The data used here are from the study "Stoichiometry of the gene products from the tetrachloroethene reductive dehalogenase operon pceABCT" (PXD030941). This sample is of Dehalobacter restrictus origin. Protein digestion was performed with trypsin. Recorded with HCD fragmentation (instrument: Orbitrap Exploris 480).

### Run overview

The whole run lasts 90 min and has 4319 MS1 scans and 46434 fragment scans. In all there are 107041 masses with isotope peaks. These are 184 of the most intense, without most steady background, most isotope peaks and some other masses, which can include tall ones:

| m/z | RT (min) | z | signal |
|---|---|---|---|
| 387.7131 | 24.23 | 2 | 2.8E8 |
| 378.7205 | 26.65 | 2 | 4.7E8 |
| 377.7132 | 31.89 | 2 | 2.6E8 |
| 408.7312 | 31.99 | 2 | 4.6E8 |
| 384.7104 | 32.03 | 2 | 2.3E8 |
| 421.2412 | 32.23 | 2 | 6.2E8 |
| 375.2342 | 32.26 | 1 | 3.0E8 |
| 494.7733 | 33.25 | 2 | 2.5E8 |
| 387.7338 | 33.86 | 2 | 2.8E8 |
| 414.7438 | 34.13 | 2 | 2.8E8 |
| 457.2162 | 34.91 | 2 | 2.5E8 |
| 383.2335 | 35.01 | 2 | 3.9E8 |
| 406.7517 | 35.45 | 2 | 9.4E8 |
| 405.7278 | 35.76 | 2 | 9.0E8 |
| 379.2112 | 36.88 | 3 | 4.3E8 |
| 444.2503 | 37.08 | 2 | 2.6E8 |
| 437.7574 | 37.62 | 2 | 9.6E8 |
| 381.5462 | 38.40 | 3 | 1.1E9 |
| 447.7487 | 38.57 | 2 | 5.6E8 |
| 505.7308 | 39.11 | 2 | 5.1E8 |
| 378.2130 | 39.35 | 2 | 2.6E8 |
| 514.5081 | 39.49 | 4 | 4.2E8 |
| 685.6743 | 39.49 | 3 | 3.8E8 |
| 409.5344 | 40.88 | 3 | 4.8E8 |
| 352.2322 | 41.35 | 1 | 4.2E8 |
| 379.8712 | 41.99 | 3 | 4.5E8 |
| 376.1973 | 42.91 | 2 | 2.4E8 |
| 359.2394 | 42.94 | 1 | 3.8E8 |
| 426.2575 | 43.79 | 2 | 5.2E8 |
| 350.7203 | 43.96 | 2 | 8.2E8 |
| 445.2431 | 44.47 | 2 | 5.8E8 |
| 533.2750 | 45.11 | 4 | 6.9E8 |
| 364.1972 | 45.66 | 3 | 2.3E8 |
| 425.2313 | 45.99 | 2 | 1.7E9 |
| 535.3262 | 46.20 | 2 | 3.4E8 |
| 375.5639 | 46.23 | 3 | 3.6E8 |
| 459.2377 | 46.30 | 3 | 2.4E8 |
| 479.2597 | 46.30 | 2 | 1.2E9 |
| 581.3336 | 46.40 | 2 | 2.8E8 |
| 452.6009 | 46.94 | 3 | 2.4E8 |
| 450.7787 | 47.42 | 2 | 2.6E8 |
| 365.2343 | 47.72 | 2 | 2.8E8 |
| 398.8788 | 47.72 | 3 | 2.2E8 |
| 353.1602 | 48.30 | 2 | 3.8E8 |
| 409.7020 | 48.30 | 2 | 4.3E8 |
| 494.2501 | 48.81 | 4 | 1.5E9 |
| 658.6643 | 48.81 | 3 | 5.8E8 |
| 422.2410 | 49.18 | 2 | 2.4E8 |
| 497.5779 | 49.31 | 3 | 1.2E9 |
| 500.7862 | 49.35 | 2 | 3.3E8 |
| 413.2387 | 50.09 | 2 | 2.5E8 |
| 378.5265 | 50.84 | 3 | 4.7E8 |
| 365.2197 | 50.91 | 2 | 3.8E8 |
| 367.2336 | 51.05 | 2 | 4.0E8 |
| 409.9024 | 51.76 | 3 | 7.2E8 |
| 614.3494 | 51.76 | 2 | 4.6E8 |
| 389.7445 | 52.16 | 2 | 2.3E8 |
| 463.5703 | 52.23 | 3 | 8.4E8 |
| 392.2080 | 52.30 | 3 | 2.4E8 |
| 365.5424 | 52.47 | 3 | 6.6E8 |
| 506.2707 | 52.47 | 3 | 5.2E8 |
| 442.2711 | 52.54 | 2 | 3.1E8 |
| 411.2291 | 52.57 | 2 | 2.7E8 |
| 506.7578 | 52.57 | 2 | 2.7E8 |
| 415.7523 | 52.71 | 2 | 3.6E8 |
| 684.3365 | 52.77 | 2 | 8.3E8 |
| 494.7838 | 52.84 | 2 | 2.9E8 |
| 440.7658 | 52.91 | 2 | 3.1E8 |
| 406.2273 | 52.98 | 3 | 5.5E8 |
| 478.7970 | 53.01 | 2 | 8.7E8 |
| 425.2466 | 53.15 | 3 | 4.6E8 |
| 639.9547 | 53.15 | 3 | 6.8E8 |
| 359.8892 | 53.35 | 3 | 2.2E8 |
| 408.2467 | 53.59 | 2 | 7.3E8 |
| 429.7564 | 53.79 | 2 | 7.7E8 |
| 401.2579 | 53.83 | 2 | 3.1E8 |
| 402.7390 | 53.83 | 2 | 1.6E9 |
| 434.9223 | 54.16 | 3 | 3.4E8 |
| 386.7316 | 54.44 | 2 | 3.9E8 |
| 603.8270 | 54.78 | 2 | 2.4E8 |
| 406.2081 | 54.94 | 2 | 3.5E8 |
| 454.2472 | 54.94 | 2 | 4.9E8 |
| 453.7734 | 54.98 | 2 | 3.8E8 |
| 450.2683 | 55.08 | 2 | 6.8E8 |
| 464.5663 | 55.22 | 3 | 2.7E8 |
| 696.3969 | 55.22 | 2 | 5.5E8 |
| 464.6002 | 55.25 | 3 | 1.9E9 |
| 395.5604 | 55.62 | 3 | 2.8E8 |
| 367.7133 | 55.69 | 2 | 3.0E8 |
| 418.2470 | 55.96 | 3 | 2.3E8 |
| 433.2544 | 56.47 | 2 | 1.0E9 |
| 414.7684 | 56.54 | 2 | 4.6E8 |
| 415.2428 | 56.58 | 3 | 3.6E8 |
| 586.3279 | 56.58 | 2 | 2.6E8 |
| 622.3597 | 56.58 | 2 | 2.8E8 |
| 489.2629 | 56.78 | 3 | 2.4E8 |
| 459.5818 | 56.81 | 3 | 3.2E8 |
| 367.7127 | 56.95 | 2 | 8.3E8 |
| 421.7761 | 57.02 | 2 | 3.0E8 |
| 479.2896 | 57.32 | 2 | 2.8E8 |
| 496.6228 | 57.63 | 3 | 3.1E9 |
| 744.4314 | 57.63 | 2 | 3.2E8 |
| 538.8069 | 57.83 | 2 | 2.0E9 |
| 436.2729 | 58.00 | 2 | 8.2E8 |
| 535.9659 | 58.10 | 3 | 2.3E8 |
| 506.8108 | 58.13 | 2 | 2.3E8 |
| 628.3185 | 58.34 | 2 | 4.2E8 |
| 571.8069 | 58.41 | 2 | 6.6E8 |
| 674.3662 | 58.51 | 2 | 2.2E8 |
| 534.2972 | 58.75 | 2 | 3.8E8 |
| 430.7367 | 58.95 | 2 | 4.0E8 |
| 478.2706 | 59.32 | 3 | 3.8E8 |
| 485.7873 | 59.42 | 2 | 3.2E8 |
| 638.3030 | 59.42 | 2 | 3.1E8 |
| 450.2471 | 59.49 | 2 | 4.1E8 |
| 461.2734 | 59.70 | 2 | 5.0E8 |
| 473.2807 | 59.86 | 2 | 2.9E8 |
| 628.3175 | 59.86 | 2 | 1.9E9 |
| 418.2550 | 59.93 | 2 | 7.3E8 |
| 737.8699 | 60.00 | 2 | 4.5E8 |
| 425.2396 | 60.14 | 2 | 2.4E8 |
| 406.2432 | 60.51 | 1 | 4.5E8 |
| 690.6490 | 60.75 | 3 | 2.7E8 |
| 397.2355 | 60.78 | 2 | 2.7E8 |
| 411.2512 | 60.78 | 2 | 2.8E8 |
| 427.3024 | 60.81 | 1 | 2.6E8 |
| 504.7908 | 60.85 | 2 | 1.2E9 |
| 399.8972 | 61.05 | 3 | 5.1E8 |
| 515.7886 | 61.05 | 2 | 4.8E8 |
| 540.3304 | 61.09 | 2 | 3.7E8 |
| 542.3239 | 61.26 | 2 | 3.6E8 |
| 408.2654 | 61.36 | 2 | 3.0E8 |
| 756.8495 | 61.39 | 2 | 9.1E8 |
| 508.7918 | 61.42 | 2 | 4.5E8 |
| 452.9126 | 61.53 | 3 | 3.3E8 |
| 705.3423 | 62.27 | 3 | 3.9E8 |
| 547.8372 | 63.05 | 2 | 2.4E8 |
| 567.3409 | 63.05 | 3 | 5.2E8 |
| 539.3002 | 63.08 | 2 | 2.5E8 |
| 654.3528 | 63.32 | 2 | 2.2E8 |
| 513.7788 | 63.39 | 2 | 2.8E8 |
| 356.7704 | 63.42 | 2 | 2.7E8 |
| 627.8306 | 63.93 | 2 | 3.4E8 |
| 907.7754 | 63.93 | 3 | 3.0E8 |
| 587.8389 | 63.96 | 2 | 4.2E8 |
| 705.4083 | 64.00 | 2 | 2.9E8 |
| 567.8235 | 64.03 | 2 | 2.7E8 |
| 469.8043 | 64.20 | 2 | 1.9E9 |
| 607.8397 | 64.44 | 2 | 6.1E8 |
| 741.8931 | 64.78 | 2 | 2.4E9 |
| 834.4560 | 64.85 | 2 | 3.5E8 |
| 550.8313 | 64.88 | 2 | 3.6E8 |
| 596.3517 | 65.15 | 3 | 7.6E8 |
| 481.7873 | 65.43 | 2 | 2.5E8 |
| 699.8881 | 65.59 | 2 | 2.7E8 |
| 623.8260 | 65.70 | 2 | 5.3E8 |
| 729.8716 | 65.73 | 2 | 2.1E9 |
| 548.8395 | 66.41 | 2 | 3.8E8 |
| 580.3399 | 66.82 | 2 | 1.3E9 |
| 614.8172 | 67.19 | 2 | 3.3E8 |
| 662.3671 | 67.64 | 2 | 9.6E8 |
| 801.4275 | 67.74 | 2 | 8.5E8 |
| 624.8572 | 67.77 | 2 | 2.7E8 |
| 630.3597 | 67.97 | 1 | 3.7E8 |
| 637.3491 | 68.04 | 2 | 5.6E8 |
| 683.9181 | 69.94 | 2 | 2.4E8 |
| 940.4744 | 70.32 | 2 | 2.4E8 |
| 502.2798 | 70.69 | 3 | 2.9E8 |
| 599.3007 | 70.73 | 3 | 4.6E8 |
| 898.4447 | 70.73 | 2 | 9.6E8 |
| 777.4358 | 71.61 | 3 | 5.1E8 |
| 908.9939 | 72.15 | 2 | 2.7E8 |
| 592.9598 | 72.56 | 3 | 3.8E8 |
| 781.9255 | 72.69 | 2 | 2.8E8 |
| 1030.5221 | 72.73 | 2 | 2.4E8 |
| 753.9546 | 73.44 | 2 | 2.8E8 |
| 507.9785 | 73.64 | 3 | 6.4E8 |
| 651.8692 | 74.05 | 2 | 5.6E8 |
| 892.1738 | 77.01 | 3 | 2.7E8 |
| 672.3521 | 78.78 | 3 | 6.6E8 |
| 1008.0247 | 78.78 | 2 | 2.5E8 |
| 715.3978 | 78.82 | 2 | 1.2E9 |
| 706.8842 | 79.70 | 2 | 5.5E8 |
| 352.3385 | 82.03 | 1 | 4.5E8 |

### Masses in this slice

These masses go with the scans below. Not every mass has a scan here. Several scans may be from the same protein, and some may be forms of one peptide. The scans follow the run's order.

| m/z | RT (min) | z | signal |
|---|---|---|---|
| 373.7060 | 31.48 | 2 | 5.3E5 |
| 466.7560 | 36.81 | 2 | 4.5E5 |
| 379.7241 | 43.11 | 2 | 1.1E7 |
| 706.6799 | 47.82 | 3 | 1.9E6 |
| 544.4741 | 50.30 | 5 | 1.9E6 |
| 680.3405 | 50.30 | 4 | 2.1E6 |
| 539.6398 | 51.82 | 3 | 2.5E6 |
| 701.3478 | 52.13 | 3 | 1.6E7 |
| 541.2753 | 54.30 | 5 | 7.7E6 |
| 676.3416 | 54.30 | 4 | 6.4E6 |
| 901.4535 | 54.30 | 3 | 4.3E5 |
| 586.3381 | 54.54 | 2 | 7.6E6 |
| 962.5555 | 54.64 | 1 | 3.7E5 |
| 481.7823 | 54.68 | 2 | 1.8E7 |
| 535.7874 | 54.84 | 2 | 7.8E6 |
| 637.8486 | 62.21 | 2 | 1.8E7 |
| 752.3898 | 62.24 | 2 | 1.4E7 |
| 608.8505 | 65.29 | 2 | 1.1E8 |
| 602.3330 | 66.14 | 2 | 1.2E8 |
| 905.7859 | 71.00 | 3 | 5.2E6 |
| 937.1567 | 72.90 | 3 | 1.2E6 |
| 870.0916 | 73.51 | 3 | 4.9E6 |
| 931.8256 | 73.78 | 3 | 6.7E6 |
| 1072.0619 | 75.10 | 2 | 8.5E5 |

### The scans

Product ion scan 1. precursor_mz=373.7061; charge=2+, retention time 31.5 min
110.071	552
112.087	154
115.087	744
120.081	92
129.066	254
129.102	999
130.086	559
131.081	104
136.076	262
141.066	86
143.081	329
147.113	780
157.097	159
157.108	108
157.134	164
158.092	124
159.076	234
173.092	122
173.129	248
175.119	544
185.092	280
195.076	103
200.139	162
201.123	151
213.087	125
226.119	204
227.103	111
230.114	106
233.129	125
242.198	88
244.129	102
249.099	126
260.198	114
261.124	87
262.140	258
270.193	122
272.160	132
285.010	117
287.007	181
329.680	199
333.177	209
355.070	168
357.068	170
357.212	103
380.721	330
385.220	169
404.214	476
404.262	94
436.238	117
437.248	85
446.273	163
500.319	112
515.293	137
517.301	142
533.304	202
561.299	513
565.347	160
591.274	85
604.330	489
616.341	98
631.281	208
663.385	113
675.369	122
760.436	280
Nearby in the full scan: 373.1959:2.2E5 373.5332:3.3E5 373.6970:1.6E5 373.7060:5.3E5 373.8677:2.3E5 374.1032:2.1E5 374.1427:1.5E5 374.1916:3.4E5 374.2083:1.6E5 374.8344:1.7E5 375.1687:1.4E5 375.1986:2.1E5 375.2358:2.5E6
Peak labels: y1 147.11; y2 262.14; y3 333.18; y4 404.21; y5 517.30; y6 604.33; y7 675.37; b2 143.08; b3 230.11; y1-H2O 129.10; y1-NH3 130.09; y2-H2O 244.13; a2 115.09; internal-ASL 272.16
Assignment: AASLAADK - very strong, 99%

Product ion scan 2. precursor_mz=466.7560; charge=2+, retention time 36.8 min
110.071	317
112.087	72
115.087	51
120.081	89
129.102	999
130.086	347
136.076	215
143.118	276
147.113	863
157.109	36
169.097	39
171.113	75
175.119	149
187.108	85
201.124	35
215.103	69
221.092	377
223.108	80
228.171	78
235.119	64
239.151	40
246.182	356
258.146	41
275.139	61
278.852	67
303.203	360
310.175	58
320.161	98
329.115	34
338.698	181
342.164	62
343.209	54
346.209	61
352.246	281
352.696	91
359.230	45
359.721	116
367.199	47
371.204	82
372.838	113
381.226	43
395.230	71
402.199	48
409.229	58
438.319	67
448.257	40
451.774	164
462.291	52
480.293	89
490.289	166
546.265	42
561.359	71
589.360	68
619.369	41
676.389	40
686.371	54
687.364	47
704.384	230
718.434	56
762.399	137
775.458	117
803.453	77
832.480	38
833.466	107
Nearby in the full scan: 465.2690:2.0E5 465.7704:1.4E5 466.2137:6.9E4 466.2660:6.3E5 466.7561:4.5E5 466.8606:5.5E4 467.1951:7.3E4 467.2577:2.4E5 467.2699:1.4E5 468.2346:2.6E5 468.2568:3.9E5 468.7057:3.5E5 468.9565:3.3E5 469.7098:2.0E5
Peak labels: y1 147.11; y3 346.21; y7 762.40; b2 171.11; b3 258.15; y1-H2O 129.10; y1-NH3 130.09; a2 143.12
Assignment: AVSDTIAQK - very weak, 30%

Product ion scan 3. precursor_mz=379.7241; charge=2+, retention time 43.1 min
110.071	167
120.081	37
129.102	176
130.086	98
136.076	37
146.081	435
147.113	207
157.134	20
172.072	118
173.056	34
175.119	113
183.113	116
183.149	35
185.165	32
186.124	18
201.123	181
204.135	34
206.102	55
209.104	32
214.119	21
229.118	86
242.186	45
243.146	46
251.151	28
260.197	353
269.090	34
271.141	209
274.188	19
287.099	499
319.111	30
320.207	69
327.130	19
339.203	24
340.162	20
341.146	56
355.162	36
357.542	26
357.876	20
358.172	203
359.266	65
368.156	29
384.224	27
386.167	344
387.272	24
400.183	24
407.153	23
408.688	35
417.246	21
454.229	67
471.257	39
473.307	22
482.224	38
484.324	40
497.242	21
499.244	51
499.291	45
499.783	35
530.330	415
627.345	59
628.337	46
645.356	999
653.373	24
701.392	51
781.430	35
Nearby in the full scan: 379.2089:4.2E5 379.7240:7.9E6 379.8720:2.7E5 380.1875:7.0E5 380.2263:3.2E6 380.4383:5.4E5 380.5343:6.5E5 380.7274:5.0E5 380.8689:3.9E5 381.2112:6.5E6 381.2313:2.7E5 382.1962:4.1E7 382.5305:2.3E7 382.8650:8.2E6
Peak labels: y1 147.11; y2 260.20; y3 359.27; y4 473.31; y5 530.33; y6 645.36; b2 229.12; b4 400.18; y1-H2O 129.10; y1-NH3 130.09; y2-H2O 242.19; y6-H2O 627.35; b5-NH3 482.22; a2 201.12; internal-GN 172.07; internal-DG 173.06; internal-NV-CO 186.12; internal-NV 214.12; internal-GNV 271.14; internal-DGN 287.10; internal-GNVL 384.22; internal-DGNV 386.17
Assignment: IDGNVLK - very strong, 99%

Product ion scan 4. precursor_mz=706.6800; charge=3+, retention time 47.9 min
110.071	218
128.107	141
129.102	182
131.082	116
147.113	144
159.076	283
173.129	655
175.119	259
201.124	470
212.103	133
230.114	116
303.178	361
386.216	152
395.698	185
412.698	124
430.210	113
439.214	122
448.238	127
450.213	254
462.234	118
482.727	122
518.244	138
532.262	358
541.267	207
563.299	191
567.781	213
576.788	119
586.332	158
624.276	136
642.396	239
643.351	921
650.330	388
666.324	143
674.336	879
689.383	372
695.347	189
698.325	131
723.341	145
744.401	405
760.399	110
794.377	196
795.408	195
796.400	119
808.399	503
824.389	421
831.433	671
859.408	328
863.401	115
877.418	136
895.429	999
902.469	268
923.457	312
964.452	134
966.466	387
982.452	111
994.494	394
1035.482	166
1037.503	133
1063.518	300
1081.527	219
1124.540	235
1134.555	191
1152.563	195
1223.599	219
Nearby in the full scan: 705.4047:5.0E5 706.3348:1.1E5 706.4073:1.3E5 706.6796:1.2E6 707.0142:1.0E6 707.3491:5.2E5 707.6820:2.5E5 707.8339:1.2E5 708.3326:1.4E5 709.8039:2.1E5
Peak labels: y1 175.12; y3 303.18; y4 450.21; y5 563.30; y6 650.33; y8 808.40; y9 895.43; y10 966.47; y11 1037.50; y12 1124.54; b2 201.12; b7 695.35; b8 824.39; b8²⁺ 412.70; b9 923.46; b9²⁺ 462.23; b10 994.49; b11 1081.53; b11²⁺ 541.27; b12 1152.56; b12²⁺ 576.79; b13 1223.60; y4-CH4SO 386.22; y6-CH4SO 586.33; y7-CH4SO 643.35; y8-CH4SO 744.40; y8-H2O²⁺ 395.70; y9-CH4SO 831.43; y9-H2O 877.42; y9-H2O²⁺ 439.21; y10-CH4SO 902.47; b11-H2O 1063.52; b11-H2O²⁺ 532.26; b12-H2O 1134.56; b12-H2O²⁺ 567.78; a2 173.13; a8 796.40; internal-TG-CO 131.08; internal-TG 159.08; internal-ASA-H2O 212.10; internal-ASA 230.11; immonium H 110.07
Assignment: VTGNSVHEVASAASTGSLM(+15.99)GAR - very strong, 99%

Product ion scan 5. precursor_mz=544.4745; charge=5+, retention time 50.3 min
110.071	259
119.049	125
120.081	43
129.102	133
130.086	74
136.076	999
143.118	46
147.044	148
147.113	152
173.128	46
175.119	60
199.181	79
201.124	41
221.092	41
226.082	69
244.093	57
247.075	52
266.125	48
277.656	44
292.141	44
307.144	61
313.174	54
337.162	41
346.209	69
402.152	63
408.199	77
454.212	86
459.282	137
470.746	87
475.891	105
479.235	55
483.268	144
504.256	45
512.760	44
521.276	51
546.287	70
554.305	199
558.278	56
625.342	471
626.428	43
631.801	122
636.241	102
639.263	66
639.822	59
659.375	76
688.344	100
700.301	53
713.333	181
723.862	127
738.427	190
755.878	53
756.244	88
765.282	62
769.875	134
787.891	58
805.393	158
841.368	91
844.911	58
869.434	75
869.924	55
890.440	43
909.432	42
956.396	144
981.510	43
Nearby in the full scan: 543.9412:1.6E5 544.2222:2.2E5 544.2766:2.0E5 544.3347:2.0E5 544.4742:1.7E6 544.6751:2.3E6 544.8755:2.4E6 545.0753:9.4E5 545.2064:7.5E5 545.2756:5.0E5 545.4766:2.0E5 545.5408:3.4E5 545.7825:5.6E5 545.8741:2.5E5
Peak labels: y1 147.11; y3 346.21; y4 483.27; y5 554.31; y5²⁺ 277.66; y6 625.34; y6²⁺ 313.17; y7 738.43; y9 981.51; b2 221.09; b12²⁺ 713.33; b12³⁺ 475.89; b13²⁺ 769.88; b14²⁺ 805.39; y1-H2O 129.10; y1-NH3 130.09; y2-NH3 201.12; y10-H2O²⁺ 546.29; internal-NE-H2O 226.08; internal-NE 244.09; internal-HQ 266.13; internal-AHQ 337.16; internal-AAHQ 408.20; immonium H 110.07; immonium Y 136.08
Assignment: YGSLHEVQIHNM(+15.99)LAQNELAAHQAK - very strong, 99%

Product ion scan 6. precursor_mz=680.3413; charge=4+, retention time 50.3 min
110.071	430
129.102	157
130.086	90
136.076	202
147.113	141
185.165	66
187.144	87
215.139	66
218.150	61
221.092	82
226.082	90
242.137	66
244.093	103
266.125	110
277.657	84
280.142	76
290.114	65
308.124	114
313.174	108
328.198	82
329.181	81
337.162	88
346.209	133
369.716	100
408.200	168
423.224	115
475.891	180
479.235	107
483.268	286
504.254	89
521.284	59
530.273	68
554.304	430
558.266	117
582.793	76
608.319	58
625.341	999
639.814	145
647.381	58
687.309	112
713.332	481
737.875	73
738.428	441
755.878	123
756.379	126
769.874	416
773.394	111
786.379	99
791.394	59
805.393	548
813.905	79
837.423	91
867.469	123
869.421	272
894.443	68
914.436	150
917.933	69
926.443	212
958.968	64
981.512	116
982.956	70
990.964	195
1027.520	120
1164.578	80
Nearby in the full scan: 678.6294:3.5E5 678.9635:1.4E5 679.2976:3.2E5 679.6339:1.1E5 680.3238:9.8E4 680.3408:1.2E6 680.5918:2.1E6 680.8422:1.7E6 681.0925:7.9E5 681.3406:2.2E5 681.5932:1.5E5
The same neutral mass as scan 5, at another charge and at about the same time. The peaks in common include that scan's y3, y4, y5, y5²⁺, y6, y6²⁺, y7 and y9.
Peak labels: y1 147.11; y2 218.15; y3 346.21; y4 483.27; y4²⁺ 242.14; y5 554.30; y5²⁺ 277.66; y6 625.34; y6²⁺ 313.17; y7 738.43; y7²⁺ 369.72; y8 867.47; y9 981.51; b2 221.09; b3 308.12; b5 558.27; b6 687.31; b7 786.38; b8 914.44; b9 1027.52; b10 1164.58; b10²⁺ 582.79; b11²⁺ 639.81; b12²⁺ 713.33; b12³⁺ 475.89; b13²⁺ 769.87; b14²⁺ 805.39; b15²⁺ 869.42; b16²⁺ 926.44; b17²⁺ 990.96; y1-H2O 129.10; y1-NH3 130.09; y3-H2O 328.20; y3-NH3 329.18; y6-NH3 608.32; y16-NH3²⁺ 894.44; b3-H2O 290.11; b16-NH3²⁺ 917.93; a5 530.27; internal-NE-H2O 226.08; internal-NE 244.09; internal-HQ 266.13; internal-AAH 280.14; internal-AHQ 337.16; internal-AAHQ 408.20; immonium H 110.07; immonium Y 136.08
Assignment: YGSLHEVQIHNM(+15.99)LAQNELAAHQAK - very strong, 99%

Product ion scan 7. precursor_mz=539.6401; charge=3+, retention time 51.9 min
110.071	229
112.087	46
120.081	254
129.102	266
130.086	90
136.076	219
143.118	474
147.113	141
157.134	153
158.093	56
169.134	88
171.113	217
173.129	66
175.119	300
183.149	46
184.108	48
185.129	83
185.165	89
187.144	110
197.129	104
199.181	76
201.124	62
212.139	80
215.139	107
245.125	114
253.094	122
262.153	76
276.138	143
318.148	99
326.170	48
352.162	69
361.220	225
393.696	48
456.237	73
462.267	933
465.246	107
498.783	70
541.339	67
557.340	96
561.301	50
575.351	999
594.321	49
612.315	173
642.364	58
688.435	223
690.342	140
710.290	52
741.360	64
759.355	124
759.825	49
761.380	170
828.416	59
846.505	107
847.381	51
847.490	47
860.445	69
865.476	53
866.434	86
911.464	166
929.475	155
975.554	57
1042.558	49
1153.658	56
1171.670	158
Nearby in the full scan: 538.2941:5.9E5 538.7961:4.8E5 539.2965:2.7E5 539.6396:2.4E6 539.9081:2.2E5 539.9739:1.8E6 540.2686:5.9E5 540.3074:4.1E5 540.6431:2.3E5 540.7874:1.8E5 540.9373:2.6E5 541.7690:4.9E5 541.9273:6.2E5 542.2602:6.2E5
Peak labels: y1 175.12; y2 262.15; y3 361.22; y4 462.27; y5 575.35; y6 688.44; y8 846.51; y9 975.55; y11 1171.67; b2 171.11; b3 318.15; b6 642.36; b9 929.48; b9²⁺ 465.25; b10 1042.56; y1-NH3 158.09; y2-NH3 245.13; y5-H2O 557.34; y11-H2O 1153.66; b9-CH4SO 865.48; b9-H2O 911.46; b9-H2O²⁺ 456.24; a2 143.12; internal-PV-CO 169.13; internal-TV-CO 173.13; internal-TI-CO 187.14; internal-PV 197.13; internal-TV 201.12; internal-TI 215.14; internal-M(+15.99)K 276.14; internal-PVE 326.17; immonium R-NH3 112.09
Assignment: AVM(+15.99)KPVEGTILTVSR - very strong, 99%

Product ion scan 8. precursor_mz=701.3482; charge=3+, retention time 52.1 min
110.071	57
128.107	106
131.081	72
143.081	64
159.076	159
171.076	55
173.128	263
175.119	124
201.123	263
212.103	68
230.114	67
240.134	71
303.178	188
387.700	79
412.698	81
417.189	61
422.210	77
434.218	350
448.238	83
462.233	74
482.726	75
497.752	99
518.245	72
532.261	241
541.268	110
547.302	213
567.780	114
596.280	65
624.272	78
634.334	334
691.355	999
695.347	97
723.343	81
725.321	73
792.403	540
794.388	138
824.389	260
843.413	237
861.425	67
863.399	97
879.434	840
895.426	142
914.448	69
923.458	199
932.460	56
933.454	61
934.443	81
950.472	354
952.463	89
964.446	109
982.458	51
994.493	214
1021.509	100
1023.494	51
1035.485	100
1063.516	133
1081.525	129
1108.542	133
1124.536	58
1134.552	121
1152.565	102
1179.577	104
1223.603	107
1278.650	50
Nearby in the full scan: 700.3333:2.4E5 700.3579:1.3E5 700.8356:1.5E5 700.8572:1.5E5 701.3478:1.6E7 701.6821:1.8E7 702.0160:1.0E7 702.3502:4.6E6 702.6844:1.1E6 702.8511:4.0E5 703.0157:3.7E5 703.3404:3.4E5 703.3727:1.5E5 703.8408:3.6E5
Compared with scan 4, the neutral mass is about 16.00 Da lighter. Recurring here: that scan's b9²⁺, b10, b11, b11²⁺, b12, b13, y1 and y3. Moved by the same mass: that scan's y4 to 434.22, y5 to 547.30, y6 to 634.33, y8 to 792.40, y9 to 879.43.
Peak labels: y1 175.12; y3 303.18; y4 434.22; y5 547.30; y6 634.33; y7 691.36; y8 792.40; y9 879.43; y10 950.47; y11 1021.51; y12 1108.54; y13 1179.58; y14 1278.65; b2 201.12; b7 695.35; b8 824.39; b8²⁺ 412.70; b9 923.46; b9²⁺ 462.23; b10 994.49; b10²⁺ 497.75; b11 1081.53; b11²⁺ 541.27; b12 1152.57; b13 1223.60; y4-NH3 417.19; y8-H2O²⁺ 387.70; y9-H2O 861.43; y10-H2O 932.46; y10-NH3 933.45; b3-H2O 240.13; b11-H2O 1063.52; b11-H2O²⁺ 532.26; b12-H2O 1134.55; b12-H2O²⁺ 567.78; a2 173.13; internal-TG-CO 131.08; internal-AA 143.08; internal-TG 159.08; internal-ASA-H2O 212.10; internal-ASA 230.11; immonium H 110.07
Assignment: VTGNSVHEVASAASTGSLMGAR - very strong, 98%

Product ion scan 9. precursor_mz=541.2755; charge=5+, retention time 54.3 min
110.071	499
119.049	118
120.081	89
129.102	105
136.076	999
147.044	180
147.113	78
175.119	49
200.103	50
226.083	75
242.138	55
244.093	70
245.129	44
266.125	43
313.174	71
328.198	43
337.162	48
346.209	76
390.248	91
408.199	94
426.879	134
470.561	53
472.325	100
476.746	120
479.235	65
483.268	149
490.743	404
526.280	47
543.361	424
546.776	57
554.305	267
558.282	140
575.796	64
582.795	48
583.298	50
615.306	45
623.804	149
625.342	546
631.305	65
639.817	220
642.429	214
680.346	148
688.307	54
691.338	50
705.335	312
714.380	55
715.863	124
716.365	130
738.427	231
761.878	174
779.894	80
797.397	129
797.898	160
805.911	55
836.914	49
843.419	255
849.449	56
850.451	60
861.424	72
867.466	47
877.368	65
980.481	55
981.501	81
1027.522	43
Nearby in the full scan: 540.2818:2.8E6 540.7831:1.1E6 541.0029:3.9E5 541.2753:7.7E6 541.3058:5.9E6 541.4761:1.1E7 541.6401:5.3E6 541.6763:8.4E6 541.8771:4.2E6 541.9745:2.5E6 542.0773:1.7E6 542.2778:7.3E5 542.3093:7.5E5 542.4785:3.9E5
Against scan 6, this peptide measures about 15.99 Da lighter. Recurring here: scan 6's y3, y4, y4²⁺, y5, y6, y6²⁺, y7 and y8. Shifted by that mass, divided by the ion's charge: that scan's b12²⁺ to 705.34, b12³⁺ to 470.56, b13²⁺ to 761.88, b14²⁺ to 797.40, b15²⁺ to 861.42.
Peak labels: y1 147.11; y3 346.21; y4 483.27; y4²⁺ 242.14; y5 554.31; y6 625.34; y6²⁺ 313.17; y7 738.43; y8 867.47; b9 1027.52; b10²⁺ 582.80; b11²⁺ 639.82; b11³⁺ 426.88; b12²⁺ 705.34; b12³⁺ 470.56; b13²⁺ 761.88; b14²⁺ 797.40; b15²⁺ 861.42; y1-H2O 129.10; y3-H2O 328.20; y10-NH3²⁺ 546.78; b11-NH3²⁺ 631.31; internal-AQ 200.10; internal-NE-H2O 226.08; internal-NE 244.09; internal-HQ 266.13; internal-AHQ 337.16; internal-AAHQ 408.20; immonium H 110.07; immonium Y 136.08; b10²⁺ M+1 583.30; b14²⁺ M+1 797.90
Assignment: YGSLHEVQIHNMLAQNELAAHQAK - very strong, 99%
Probable co-eluting peptide: LSREEVEHVALLAR (3+), giving y1 175.12; y4 472.33; y5 543.36; b5 615.31; y6 642.43; b6 714.38; b7 843.42; b8 980.48

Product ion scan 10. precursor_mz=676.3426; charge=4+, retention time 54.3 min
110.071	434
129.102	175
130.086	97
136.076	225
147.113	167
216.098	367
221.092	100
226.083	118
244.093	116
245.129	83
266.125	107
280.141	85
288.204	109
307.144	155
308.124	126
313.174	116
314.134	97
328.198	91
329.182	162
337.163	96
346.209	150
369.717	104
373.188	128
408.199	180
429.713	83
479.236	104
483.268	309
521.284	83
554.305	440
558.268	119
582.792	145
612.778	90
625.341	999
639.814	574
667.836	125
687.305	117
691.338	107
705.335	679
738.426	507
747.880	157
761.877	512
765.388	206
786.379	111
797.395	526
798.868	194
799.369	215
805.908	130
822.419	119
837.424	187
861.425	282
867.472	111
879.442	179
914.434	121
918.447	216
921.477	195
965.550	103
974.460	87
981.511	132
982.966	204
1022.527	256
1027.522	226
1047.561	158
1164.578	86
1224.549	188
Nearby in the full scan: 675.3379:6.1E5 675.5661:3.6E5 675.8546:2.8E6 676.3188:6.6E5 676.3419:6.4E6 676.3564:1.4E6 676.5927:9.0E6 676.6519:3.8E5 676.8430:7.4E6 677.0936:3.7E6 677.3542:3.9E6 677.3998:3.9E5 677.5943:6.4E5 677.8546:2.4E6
Same neutral mass as scan 9, at another charge and at about the same time. Recurring here: scan 9's y1, y3, y4, y5, y6, y6²⁺, y7 and y8.
Peak labels: y1 147.11; y3 346.21; y4 483.27; y5 554.31; y6 625.34; y6²⁺ 313.17; y7 738.43; y7²⁺ 369.72; y8 867.47; y9 981.51; b2 221.09; b3 308.12; b5 558.27; b6 687.31; b7 786.38; b8 914.43; b9 1027.52; b10 1164.58; b10²⁺ 582.79; b11²⁺ 639.81; b12²⁺ 705.34; b13²⁺ 761.88; b14²⁺ 797.40; b15²⁺ 861.43; b16²⁺ 918.45; b17²⁺ 982.97; y1-H2O 129.10; y1-NH3 130.09; y3-H2O 328.20; y3-NH3 329.18; b17-NH3²⁺ 974.46; internal-NE-CO 216.10; internal-NE-H2O 226.08; internal-NE 244.09; internal-ML 245.13; internal-HQ 266.13; internal-AAH 280.14; internal-AHQ 337.16; internal-AAHQ 408.20; immonium H 110.07; immonium Y 136.08
Assignment: YGSLHEVQIHNMLAQNELAAHQAK - very strong, 99%

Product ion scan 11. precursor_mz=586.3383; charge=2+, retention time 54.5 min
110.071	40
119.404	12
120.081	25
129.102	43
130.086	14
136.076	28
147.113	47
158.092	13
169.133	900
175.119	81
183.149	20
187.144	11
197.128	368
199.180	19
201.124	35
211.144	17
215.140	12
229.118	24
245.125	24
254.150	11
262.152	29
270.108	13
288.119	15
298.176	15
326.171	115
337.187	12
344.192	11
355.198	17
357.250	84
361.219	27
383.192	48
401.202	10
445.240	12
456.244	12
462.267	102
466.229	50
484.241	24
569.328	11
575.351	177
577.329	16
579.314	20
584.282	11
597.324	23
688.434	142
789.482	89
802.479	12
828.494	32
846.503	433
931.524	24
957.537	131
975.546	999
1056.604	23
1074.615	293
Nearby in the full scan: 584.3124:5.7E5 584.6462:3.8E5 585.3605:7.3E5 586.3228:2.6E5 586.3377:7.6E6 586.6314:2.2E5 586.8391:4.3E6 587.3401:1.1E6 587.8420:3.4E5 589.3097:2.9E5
Relative to scan 7, this peptide measures about 445.24 Da lighter. Shared peaks include that scan's y1, y2, y3, y4, y5, y6, y8 and y9. Shifted by that mass: that scan's b6 to 197.13 (b2 here), b9 to 484.24 (b5 here), b10 to 597.32 (b6 here).
Peak labels: y1 175.12; y2 262.15; y3 361.22; y4 462.27; y5 575.35; y6 688.43; y7 789.48; y8 846.50; y9 975.55; y10 1074.62; b2 197.13; b3 326.17; b4 383.19; b5 484.24; b6 597.32; y1-NH3 158.09; y2-NH3 245.13; y3-NH3 344.19; y4-NH3 445.24; y8-H2O 828.49; y9-H2O 957.54; y10-H2O 1056.60; b5-H2O 466.23; b6-H2O 579.31; a2 169.13; a3 298.18; a4 355.20; a5 456.24; a6 569.33; prec-H2O²⁺ 577.33; internal-TI-CO 187.14; internal-TV 201.12; internal-TI 215.14; internal-VE 229.12; internal-EGT-H2O 270.11; internal-EGT 288.12; internal-EGTI 401.20
Assignment: PVEGTILTVSR - very strong, 99%

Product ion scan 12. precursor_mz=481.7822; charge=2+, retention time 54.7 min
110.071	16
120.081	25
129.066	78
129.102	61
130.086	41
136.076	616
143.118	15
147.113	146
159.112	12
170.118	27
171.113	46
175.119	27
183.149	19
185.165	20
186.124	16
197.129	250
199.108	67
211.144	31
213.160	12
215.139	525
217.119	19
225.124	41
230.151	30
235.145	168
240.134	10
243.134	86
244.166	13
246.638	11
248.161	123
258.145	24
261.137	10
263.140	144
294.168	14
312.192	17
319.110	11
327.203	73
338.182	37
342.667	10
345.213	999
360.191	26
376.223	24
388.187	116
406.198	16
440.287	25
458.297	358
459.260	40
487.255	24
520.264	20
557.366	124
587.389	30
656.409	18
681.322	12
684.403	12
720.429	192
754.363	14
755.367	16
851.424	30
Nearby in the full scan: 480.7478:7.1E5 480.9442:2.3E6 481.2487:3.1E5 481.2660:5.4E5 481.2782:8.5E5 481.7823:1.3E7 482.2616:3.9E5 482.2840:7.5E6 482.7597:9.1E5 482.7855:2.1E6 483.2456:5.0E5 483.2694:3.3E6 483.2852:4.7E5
Peak labels: y1 147.11; y2 248.16; y3 345.21; y4 458.30; y5 557.37; y6 720.43; b2 243.13; b3 406.20; y1-H2O 129.10; y1-NH3 130.09; y2-H2O 230.15; y3-H2O 327.20; y4-H2O 440.29; b2-H2O 225.12; b3-H2O 388.19; b4-H2O 487.26; a2 215.14; internal-PT-CO 171.11; internal-IP-CO 183.15; internal-VI-CO 185.17; internal-PT 199.11; internal-IP 211.14; internal-VI 213.16; internal-YV-CO 235.15; internal-YV 263.14; internal-IPT 312.19; internal-IYV 376.22; immonium Y 136.08
Assignment: EIYVIPTK - very strong, 99%

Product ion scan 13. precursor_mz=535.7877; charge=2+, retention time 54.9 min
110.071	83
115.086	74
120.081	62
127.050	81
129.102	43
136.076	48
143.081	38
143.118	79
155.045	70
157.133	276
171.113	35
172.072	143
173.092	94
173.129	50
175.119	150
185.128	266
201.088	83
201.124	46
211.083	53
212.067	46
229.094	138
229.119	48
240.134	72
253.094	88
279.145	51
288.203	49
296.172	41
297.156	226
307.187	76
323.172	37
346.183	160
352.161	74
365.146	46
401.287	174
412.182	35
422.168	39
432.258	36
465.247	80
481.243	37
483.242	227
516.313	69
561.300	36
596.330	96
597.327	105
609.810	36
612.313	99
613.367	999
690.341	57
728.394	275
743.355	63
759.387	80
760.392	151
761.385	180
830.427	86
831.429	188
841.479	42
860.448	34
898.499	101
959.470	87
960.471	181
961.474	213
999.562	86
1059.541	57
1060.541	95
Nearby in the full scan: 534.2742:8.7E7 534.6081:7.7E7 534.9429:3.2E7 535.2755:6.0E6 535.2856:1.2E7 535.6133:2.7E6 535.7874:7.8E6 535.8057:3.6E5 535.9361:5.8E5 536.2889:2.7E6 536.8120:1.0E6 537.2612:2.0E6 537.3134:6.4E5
Peak labels: y1 175.12; y2 288.20; y3 401.29; y4 516.31; y5 613.37; y5²⁺ 307.19; y6 728.39; y7 841.48; y8 898.50; b2 172.07; b3 229.09; b2-NH3 155.05; b3-H2O 211.08; b3-NH3 212.07
Assignment: GNGLDPDIIR with an M+1 precursor - very strong, 99%

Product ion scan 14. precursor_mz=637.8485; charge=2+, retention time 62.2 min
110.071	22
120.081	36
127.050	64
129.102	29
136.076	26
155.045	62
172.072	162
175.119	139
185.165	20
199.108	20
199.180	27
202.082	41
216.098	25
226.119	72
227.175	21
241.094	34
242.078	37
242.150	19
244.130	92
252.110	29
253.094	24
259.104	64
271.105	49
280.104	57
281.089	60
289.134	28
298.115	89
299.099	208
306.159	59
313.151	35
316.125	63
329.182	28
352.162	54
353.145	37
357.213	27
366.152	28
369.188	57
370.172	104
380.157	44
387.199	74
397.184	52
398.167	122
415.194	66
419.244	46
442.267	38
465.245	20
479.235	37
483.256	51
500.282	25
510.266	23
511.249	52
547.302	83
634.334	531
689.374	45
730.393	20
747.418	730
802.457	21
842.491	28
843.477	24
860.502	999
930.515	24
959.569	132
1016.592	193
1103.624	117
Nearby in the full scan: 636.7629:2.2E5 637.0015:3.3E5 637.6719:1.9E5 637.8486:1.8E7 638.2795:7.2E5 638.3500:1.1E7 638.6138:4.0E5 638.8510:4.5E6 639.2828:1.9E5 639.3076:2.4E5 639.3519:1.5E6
Peak labels: y1 175.12; y2 306.16; y3 419.24; y4 547.30; y5 634.33; y6 747.42; y7 860.50; y8 959.57; y9 1016.59; y10 1103.62; b2 172.07; b3 259.10; b4 316.13; b5 415.19; y2-NH3 289.13; y6-NH3 730.39; y7-H2O 842.49; y7-NH3 843.48; y9-NH3²⁺ 500.28; b2-NH3 155.05; b3-H2O 241.09; b3-NH3 242.08; b4-H2O 298.12; b4-NH3 299.10; b5-H2O 397.18; b5-NH3 398.17; b6-H2O 510.27; b6-NH3 511.25; a5 387.20; internal-IL-CO 199.18; internal-NS 202.08; internal-SQ 216.10; internal-SGV-H2O 226.12; internal-IL 227.18; internal-QI 242.15; internal-SGV 244.13; internal-LSQ 329.18; internal-SGVI 357.21; internal-ILSQ 442.27
Assignment: GNSGVILSQIMR - very strong, 99%

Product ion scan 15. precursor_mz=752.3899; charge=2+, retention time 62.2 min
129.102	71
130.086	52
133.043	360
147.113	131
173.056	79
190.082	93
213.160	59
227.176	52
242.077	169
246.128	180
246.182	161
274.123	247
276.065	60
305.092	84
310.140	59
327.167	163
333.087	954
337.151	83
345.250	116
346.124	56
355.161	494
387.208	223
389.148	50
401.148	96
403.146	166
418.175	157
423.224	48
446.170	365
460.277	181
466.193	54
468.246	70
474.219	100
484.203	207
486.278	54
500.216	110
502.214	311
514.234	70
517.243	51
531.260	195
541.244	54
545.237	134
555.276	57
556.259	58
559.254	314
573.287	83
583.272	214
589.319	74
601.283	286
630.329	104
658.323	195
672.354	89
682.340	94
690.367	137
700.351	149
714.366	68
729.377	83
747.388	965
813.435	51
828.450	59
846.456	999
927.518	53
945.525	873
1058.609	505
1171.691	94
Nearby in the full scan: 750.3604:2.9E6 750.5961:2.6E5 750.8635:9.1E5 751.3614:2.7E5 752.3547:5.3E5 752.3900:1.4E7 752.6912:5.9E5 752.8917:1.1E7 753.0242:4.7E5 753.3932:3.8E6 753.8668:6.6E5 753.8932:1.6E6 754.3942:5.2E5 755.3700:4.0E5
Peak labels: y1 147.11; y2 246.18; y3 345.25; y4 460.28; y5 589.32; y6 690.37; y7 747.39; y8 846.46; y9 945.53; y10 1058.61; y11 1171.69; b2 173.06; b3 333.09; b4 446.17; b5 559.25; b6 658.32; y1-H2O 129.10; y1-NH3 130.09; y6-H2O 672.35; y7-H2O 729.38; y8-H2O 828.45; y9-H2O 927.52; b5-H2O 541.24; a3 305.09; a4 418.18; a5 531.26; a6 630.33; internal-LV 213.16; internal-LL 227.18; internal-C(+57.02)L-CO 246.13; internal-C(+57.02)L 274.12; internal-DC(+57.02) 276.07; internal-TED 346.12; internal-C(+57.02)LL 387.21; internal-DC(+57.02)L 389.15; internal-GTED 403.15; internal-C(+57.02)LLV 486.28; immonium C(cam) 133.04
Assignment: GDC(+57.02)LLVVGTEDVVK - very strong, 99%

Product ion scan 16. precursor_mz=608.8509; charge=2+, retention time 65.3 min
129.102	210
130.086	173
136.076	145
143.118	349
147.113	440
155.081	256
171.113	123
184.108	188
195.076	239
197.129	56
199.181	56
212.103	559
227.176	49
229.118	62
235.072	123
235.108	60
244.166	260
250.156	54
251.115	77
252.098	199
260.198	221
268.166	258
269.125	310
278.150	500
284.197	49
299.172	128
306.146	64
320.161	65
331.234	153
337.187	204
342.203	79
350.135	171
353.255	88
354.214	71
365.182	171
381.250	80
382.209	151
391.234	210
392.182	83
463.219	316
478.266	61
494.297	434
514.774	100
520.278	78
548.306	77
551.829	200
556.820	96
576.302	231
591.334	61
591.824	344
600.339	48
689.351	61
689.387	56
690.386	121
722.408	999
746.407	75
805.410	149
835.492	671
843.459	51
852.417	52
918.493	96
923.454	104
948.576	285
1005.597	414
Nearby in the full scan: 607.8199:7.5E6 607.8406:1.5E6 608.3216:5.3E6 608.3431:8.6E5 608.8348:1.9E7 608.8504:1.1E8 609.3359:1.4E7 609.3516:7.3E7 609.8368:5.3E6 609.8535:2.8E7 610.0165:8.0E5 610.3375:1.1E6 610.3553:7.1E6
Peak labels: y1 147.11; y2 260.20; y3 331.23; y4 494.30; y6 722.41; y7 835.49; y8 948.58; y9 1005.60; y10²⁺ 551.83; b2 212.10; b3 269.13; b4 382.21; y1-H2O 129.10; y1-NH3 130.09; b2-NH3 195.08; b3-H2O 251.12; b3-NH3 252.10; b4-NH3 365.18; b5-NH3 478.27; a2 184.11; a4 354.21; prec-NH3²⁺ 600.34; internal-GL-CO 143.12; internal-PG 155.08; internal-GL 171.11; internal-LI-CO 199.18; internal-LI 227.18; internal-LD 229.12; internal-YA 235.11; internal-PGL 268.17; internal-GLI 284.20; internal-ILD 342.20; internal-DYA 350.14; internal-PGLI 381.25; internal-LDY 392.18; internal-LDYA 463.22; immonium Y 136.08
Assignment: NPGLILDYAIK - very strong, 99%

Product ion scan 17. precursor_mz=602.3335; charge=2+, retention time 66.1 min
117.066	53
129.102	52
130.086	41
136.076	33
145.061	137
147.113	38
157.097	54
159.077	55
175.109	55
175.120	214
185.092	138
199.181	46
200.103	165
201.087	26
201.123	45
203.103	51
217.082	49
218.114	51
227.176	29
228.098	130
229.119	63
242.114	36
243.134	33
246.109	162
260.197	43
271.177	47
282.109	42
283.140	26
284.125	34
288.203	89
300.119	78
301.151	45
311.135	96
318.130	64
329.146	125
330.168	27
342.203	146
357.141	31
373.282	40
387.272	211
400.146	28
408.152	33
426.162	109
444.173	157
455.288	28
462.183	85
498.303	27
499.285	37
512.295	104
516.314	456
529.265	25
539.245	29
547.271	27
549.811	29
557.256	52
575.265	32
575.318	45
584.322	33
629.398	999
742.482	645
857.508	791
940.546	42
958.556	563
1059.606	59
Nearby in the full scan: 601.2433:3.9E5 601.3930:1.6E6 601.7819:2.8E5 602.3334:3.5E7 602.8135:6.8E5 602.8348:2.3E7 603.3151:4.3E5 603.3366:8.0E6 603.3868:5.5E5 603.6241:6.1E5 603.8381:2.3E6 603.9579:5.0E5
Peak labels: y1 175.12; y2 288.20; y3 387.27; y4 516.31; y5 629.40; y6 742.48; y7 857.51; y8 958.56; y9 1059.61; b2 145.06; b3 246.11; b5 462.18; b6 575.27; y2-NH3 271.18; y4-H2O 498.30; y4-NH3 499.29; y8-H2O 940.55; y10-H2O²⁺ 549.81; b3-H2O 228.10; b4-H2O 329.15; b5-H2O 444.17; b6-H2O 557.26; a2 117.07; a3 218.11; a6 547.27; internal-GT 159.08; internal-TT-CO 175.11; internal-TT-H2O 185.09; internal-IL-CO 199.18; internal-DI-CO 201.12; internal-TT 203.10; internal-TD 217.08; internal-IL 227.18; internal-DI 229.12; internal-LE 243.13; internal-TTD-H2O 300.12; internal-TTD 318.13; internal-TDI 330.17; internal-DIL 342.20; internal-ILEV 455.29
Assignment: SGTTDILEVLR - very strong, 99%

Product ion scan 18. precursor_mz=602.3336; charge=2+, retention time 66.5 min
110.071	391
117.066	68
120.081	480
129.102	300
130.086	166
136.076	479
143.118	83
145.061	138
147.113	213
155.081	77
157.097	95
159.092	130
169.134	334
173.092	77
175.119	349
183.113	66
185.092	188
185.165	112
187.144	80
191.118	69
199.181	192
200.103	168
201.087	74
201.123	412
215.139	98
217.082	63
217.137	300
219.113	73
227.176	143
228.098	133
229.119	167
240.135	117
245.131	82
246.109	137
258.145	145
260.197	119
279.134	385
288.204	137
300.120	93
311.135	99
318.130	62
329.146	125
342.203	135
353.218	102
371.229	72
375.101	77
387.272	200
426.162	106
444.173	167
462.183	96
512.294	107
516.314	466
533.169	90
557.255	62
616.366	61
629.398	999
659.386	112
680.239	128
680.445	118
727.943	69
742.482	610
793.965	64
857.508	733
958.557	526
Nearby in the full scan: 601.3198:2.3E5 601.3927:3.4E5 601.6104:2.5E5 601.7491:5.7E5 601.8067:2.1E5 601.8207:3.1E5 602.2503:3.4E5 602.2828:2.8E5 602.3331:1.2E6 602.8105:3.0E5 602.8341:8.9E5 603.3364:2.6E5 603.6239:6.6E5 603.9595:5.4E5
The same precursor as scan 17 and at about the same time. Shared peaks include that scan's y1, y2, y3, y4, y5, y6, y7 and y8.
Peak labels: y1 175.12; y2 288.20; y3 387.27; y4 516.31; y5 629.40; y6 742.48; y7 857.51; y8 958.56; b2 145.06; b3 246.11; b5 462.18; b3-H2O 228.10; b4-H2O 329.15; b5-H2O 444.17; b6-H2O 557.26; a2 117.07; internal-IL-CO 199.18; internal-DI-CO 201.12; internal-TD 217.08; internal-IL 227.18; internal-DI 229.12; internal-TTD-H2O 300.12; internal-TTD 318.13; internal-DIL 342.20
Assignment: SGTTDILEVLR - very strong, 99%

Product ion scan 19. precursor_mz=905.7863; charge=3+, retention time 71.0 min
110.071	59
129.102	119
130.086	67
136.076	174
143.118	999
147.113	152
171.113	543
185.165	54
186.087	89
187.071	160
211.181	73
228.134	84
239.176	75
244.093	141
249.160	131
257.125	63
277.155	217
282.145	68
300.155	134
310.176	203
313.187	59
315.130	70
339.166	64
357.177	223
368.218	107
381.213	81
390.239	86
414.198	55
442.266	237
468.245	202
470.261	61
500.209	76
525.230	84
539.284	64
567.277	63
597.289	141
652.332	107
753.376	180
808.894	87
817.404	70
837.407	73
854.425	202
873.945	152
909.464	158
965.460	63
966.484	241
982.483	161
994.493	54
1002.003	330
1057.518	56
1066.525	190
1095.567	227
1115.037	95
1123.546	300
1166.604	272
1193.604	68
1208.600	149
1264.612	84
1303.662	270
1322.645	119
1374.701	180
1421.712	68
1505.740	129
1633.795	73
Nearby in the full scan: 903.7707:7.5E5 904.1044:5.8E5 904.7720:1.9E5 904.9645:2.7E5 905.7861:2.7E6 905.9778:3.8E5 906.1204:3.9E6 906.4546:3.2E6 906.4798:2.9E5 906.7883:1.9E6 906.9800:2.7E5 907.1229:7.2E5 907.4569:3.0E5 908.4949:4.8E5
Peak labels: y1 147.11; y2 310.18; y3 381.21; y4 468.25; y5 597.29; y7 753.38; y8 854.43; y9 982.48; y10 1095.57; y11 1166.60; y12 1303.66; y12²⁺ 652.33; y13 1374.70; y14 1505.74; y15 1633.80; y15²⁺ 817.40; y16²⁺ 873.95; y17²⁺ 909.46; y18²⁺ 966.48; y19²⁺ 1002.00; y20²⁺ 1066.53; y21²⁺ 1123.55; y23²⁺ 1208.60; b2 171.11; b3 300.16; b4 357.18; b5 470.26; y1-H2O 129.10; y1-NH3 130.09; y9-NH3 965.46; y10-H2O²⁺ 539.28; y15-NH3²⁺ 808.89; y20-H2O²⁺ 1057.52; y21-NH3²⁺ 1115.04; y24-NH3²⁺ 1264.61; b3-H2O 282.15; b4-H2O 339.17; b6-NH3 567.28; a2 143.12; a5 442.27; internal-AN 186.09; internal-EG 187.07; internal-LN 228.13; internal-NE 244.09; internal-ANA 257.13; internal-ALQ 313.19; internal-NEA 315.13; internal-EGLN 414.20; immonium H 110.07; immonium Y 136.08
Assignment: GLEGLNEANALQMAHALQTGVESAYK - very strong, 99%

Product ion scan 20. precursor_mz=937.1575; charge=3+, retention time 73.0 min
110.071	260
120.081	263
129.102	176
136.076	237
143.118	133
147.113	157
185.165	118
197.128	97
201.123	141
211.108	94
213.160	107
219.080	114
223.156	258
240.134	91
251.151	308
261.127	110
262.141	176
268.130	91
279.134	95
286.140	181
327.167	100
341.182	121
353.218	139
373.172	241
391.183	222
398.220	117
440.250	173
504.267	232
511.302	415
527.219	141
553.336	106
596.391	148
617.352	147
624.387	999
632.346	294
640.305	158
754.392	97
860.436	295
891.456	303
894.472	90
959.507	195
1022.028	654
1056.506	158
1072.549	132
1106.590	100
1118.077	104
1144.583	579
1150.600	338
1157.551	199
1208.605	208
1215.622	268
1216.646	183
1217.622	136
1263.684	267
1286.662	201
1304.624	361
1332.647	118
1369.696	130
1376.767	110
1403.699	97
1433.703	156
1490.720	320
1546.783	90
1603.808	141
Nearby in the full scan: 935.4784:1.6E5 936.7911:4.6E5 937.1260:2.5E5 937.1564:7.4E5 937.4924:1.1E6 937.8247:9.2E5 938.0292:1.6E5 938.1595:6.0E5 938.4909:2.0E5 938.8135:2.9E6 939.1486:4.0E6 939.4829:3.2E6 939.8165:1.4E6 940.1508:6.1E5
Peak labels: y1 147.11; y2 262.14; y3 391.18; y4 504.27; y5 617.35; y7 860.44; y8 959.51; y10 1144.58; y11 1215.62; y12 1286.66; y13 1433.70; y14 1546.78; b2 251.15; b3 398.22; b4 511.30; b5 624.39; b10 1150.60; b11 1263.68; b11²⁺ 632.35; b12 1376.77; y1-H2O 129.10; y3-H2O 373.17; y13-CH4SO 1369.70; a2 223.16; a5 596.39; internal-M(+15.99)A 219.08; internal-IM(+15.99) 261.13; internal-PNNSN 527.22; internal-PNNSNI 640.31; immonium H 110.07; immonium F 120.08
Assignment: HIFLLPNNSNIIM(+15.99)AAGQVNELIEDK - very strong, 99%

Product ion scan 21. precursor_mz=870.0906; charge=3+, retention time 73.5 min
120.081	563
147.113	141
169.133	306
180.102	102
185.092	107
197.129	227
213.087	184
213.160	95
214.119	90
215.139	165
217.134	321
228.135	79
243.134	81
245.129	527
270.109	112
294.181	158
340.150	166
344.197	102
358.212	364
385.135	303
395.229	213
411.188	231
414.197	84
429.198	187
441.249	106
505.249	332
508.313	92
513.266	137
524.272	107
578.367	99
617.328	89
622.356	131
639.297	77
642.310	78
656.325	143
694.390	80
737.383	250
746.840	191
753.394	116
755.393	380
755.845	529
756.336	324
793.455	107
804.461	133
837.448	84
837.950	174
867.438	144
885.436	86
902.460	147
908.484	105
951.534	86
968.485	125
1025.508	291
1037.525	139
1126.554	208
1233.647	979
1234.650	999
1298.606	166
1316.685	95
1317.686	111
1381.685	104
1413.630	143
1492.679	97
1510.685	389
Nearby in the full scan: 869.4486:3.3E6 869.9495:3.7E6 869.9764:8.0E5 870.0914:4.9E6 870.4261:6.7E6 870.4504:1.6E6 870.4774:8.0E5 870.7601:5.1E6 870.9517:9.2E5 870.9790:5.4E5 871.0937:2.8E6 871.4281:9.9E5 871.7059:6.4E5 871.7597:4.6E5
Peak labels: y1 147.11; y2 294.18; y3 395.23; y4 508.31; y5 622.36; y6 753.39; y7 867.44; y8 968.49; y9 1025.51; y10 1126.55; y12 1298.61; y13 1413.63; y14 1510.69; y14²⁺ 755.85; b2 243.13; b4 429.20; b6 656.33; b7 755.39; b8 902.46; y14-H2O 1492.68; y14-H2O²⁺ 746.84; b3-H2O 340.15; b4-H2O 411.19; b5-H2O 524.27; b6-NH3 639.30; b7-H2O 737.38; b8-NH3 885.44; a2 215.14; internal-PV-CO 169.13; internal-PD-CO 185.09; internal-PV 197.13; internal-PD 213.09; internal-NV 214.12; internal-FP-CO 217.13; internal-LN 228.14; internal-FP 245.13; internal-PDG 270.11; internal-VFP 344.20; internal-PDGD 385.14; internal-DALN 414.20; internal-FPVP 441.25; immonium F 120.08
Assignment: EIDALNVFPVPDGDTGTNMNLTFK - very strong, 99%

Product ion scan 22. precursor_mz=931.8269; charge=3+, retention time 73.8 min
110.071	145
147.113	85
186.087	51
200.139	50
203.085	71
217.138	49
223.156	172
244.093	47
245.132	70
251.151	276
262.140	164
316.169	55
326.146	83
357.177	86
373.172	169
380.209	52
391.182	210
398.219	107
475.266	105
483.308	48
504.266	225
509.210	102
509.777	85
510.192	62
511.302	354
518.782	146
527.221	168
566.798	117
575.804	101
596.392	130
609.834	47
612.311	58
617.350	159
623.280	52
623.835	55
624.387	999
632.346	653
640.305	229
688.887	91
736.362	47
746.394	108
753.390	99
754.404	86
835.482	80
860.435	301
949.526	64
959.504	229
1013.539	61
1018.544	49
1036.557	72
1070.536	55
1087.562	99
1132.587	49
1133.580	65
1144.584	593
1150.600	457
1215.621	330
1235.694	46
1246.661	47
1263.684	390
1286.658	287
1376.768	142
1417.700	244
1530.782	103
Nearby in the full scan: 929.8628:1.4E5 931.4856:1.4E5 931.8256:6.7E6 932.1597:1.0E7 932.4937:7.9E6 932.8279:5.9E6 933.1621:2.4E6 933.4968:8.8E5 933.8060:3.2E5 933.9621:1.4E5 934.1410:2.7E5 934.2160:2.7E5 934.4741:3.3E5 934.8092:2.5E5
Relative to scan 20, the neutral mass is about 15.99 Da lighter. Recurring here: scan 20's y3, y4, y5, y7, y8, y10, y11 and y12. Moved by the same mass: scan 20's y13 to 1417.70, y14 to 1530.78.
Peak labels: y1 147.11; y2 262.14; y3 391.18; y4 504.27; y5 617.35; y6 746.39; y7 860.44; y8 959.50; y9 1087.56; y10 1144.58; y11 1215.62; y12 1286.66; y13 1417.70; y14 1530.78; b2 251.15; b3 398.22; b4 511.30; b5 624.39; b7 835.48; b8 949.53; b8²⁺ 475.27; b9 1036.56; b9²⁺ 518.78; b10 1150.60; b10²⁺ 575.80; b11 1263.68; b11²⁺ 632.35; b12 1376.77; b12²⁺ 688.89; b13²⁺ 754.40; y3-H2O 373.17; y9-NH3 1070.54; b3-H2O 380.21; b9-H2O 1018.54; b9-H2O²⁺ 509.78; b10-H2O 1132.59; b10-NH3 1133.58; b10-H2O²⁺ 566.80; b11-NH3 1246.66; b11-NH3²⁺ 623.84; a2 223.16; a4 483.31; a5 596.39; a11 1235.69; internal-GQ 186.09; internal-MA 203.09; internal-IM-CO 217.14; internal-NE 244.09; internal-IM 245.13; internal-IMA 316.17; internal-PNN 326.15; internal-NEL 357.18; internal-PNNSN 527.22; internal-PNNSNI 640.31; immonium H 110.07
Assignment: HIFLLPNNSNIIMAAGQVNELIEDK - very strong, 99%

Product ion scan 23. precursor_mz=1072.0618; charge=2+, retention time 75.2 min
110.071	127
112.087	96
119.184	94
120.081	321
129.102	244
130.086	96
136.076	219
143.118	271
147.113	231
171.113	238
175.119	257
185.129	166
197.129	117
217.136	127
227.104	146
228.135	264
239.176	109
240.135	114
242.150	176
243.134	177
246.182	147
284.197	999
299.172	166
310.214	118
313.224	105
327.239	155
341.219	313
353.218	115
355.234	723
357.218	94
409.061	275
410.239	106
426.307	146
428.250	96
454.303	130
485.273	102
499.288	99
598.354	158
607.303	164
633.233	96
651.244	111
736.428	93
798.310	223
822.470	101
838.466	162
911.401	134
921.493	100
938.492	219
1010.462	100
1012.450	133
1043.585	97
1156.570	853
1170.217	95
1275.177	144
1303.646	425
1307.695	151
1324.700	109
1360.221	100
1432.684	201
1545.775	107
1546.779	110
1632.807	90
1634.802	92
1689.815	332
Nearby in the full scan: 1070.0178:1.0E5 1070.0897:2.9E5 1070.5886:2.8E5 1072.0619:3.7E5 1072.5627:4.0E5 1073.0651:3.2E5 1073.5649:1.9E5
Peak labels: y1 147.11; y2 246.18; y6 736.43; y9 1156.57; y10 1303.65; y11 1432.68; y12 1545.78; y13 1632.81; y14 1689.82; b2 171.11; b3 284.20; b4 355.23; b5 454.30; b7 598.35; y1-H2O 129.10; y1-NH3 130.09; b9-H2O 822.47; a2 143.12; a4 327.24; a5 426.31; internal-IA 185.13; internal-AVG 228.14; internal-LE 243.13; internal-IAVG 341.22; internal-PYC(+57.02)TE 651.24; internal-PYC(+57.02)TEF 798.31; immonium F 120.08; immonium Y 136.08; y12 M+1 1546.78
Assignment: GIIAVGSLEFPYC(+57.02)TEFLVK - very strong, 99%

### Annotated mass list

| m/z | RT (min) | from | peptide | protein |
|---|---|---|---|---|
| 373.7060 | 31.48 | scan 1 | AASLAADK | DAK2 domain-containing protein (A0A857DFT1) |
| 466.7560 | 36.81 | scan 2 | AVSDTIAQK (only a guess) | DAK2 domain-containing protein (A0A857DFT1), if the peptide is right |
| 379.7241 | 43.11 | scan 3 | IDGNVLK | DAK2 domain-containing protein (A0A857DFT1) |
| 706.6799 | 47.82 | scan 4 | VTGNSVHEVASAASTGSLM(+15.99)GAR | DAK2 domain-containing protein (A0A857DFT1) |
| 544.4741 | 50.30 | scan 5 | YGSLHEVQIHNM(+15.99)LAQNELAAHQAK | DAK2 domain-containing protein (A0A857DFT1) |
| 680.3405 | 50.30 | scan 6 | YGSLHEVQIHNM(+15.99)LAQNELAAHQAK | DAK2 domain-containing protein (A0A857DFT1) |
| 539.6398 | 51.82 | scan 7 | AVM(+15.99)KPVEGTILTVSR | DAK2 domain-containing protein (A0A857DFT1) |
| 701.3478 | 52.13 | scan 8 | VTGNSVHEVASAASTGSLMGAR | DAK2 domain-containing protein (A0A857DFT1) |
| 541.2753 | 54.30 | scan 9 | YGSLHEVQIHNMLAQNELAAHQAK | DAK2 domain-containing protein (A0A857DFT1) |
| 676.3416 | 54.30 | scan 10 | YGSLHEVQIHNMLAQNELAAHQAK | DAK2 domain-containing protein (A0A857DFT1) |
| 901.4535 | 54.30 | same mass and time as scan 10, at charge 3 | YGSLHEVQIHNMLAQNELAAHQAK | DAK2 domain-containing protein (A0A857DFT1) |
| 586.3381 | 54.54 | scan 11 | PVEGTILTVSR | DAK2 domain-containing protein (A0A857DFT1) |
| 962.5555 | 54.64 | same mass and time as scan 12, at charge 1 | EIYVIPTK | DAK2 domain-containing protein (A0A857DFT1) |
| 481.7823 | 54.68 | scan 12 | EIYVIPTK | DAK2 domain-containing protein (A0A857DFT1) |
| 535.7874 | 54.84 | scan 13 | GNGLDPDIIR with an M+1 precursor | DAK2 domain-containing protein (A0A857DFT1) |
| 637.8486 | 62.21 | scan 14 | GNSGVILSQIMR | DAK2 domain-containing protein (A0A857DFT1) |
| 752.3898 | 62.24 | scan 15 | GDC(+57.02)LLVVGTEDVVK | DAK2 domain-containing protein (A0A857DFT1) |
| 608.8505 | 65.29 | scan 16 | NPGLILDYAIK | DAK2 domain-containing protein (A0A857DFT1) |
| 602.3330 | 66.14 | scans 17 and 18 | SGTTDILEVLR | DAK2 domain-containing protein (A0A857DFT1) |
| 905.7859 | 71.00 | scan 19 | GLEGLNEANALQMAHALQTGVESAYK | DAK2 domain-containing protein (A0A857DFT1) |
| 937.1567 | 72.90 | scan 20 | HIFLLPNNSNIIM(+15.99)AAGQVNELIEDK | DAK2 domain-containing protein (A0A857DFT1) |
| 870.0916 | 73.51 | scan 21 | EIDALNVFPVPDGDTGTNMNLTFK | DAK2 domain-containing protein (A0A857DFT1) |
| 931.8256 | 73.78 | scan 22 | HIFLLPNNSNIIMAAGQVNELIEDK | DAK2 domain-containing protein (A0A857DFT1) |
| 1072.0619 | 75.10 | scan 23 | GIIAVGSLEFPYC(+57.02)TEFLVK | DAK2 domain-containing protein (A0A857DFT1) |

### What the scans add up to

- Scans 1, 3, 4, 5, 6, 7, 8, 9, 10, 11, 12, 13, 14, 15, 16, 17, 18, 19, 20, 21, 22 and 23: 16 peptides of DAK2 domain-containing protein (GQ588_05500, A0A857DFT1). These scans cover residues 12-18, 34-99, 104-144, 156-166, 232-260, 267-280, 287-321 and 406-438 of its 574 residues. Scan 2 may belong here too.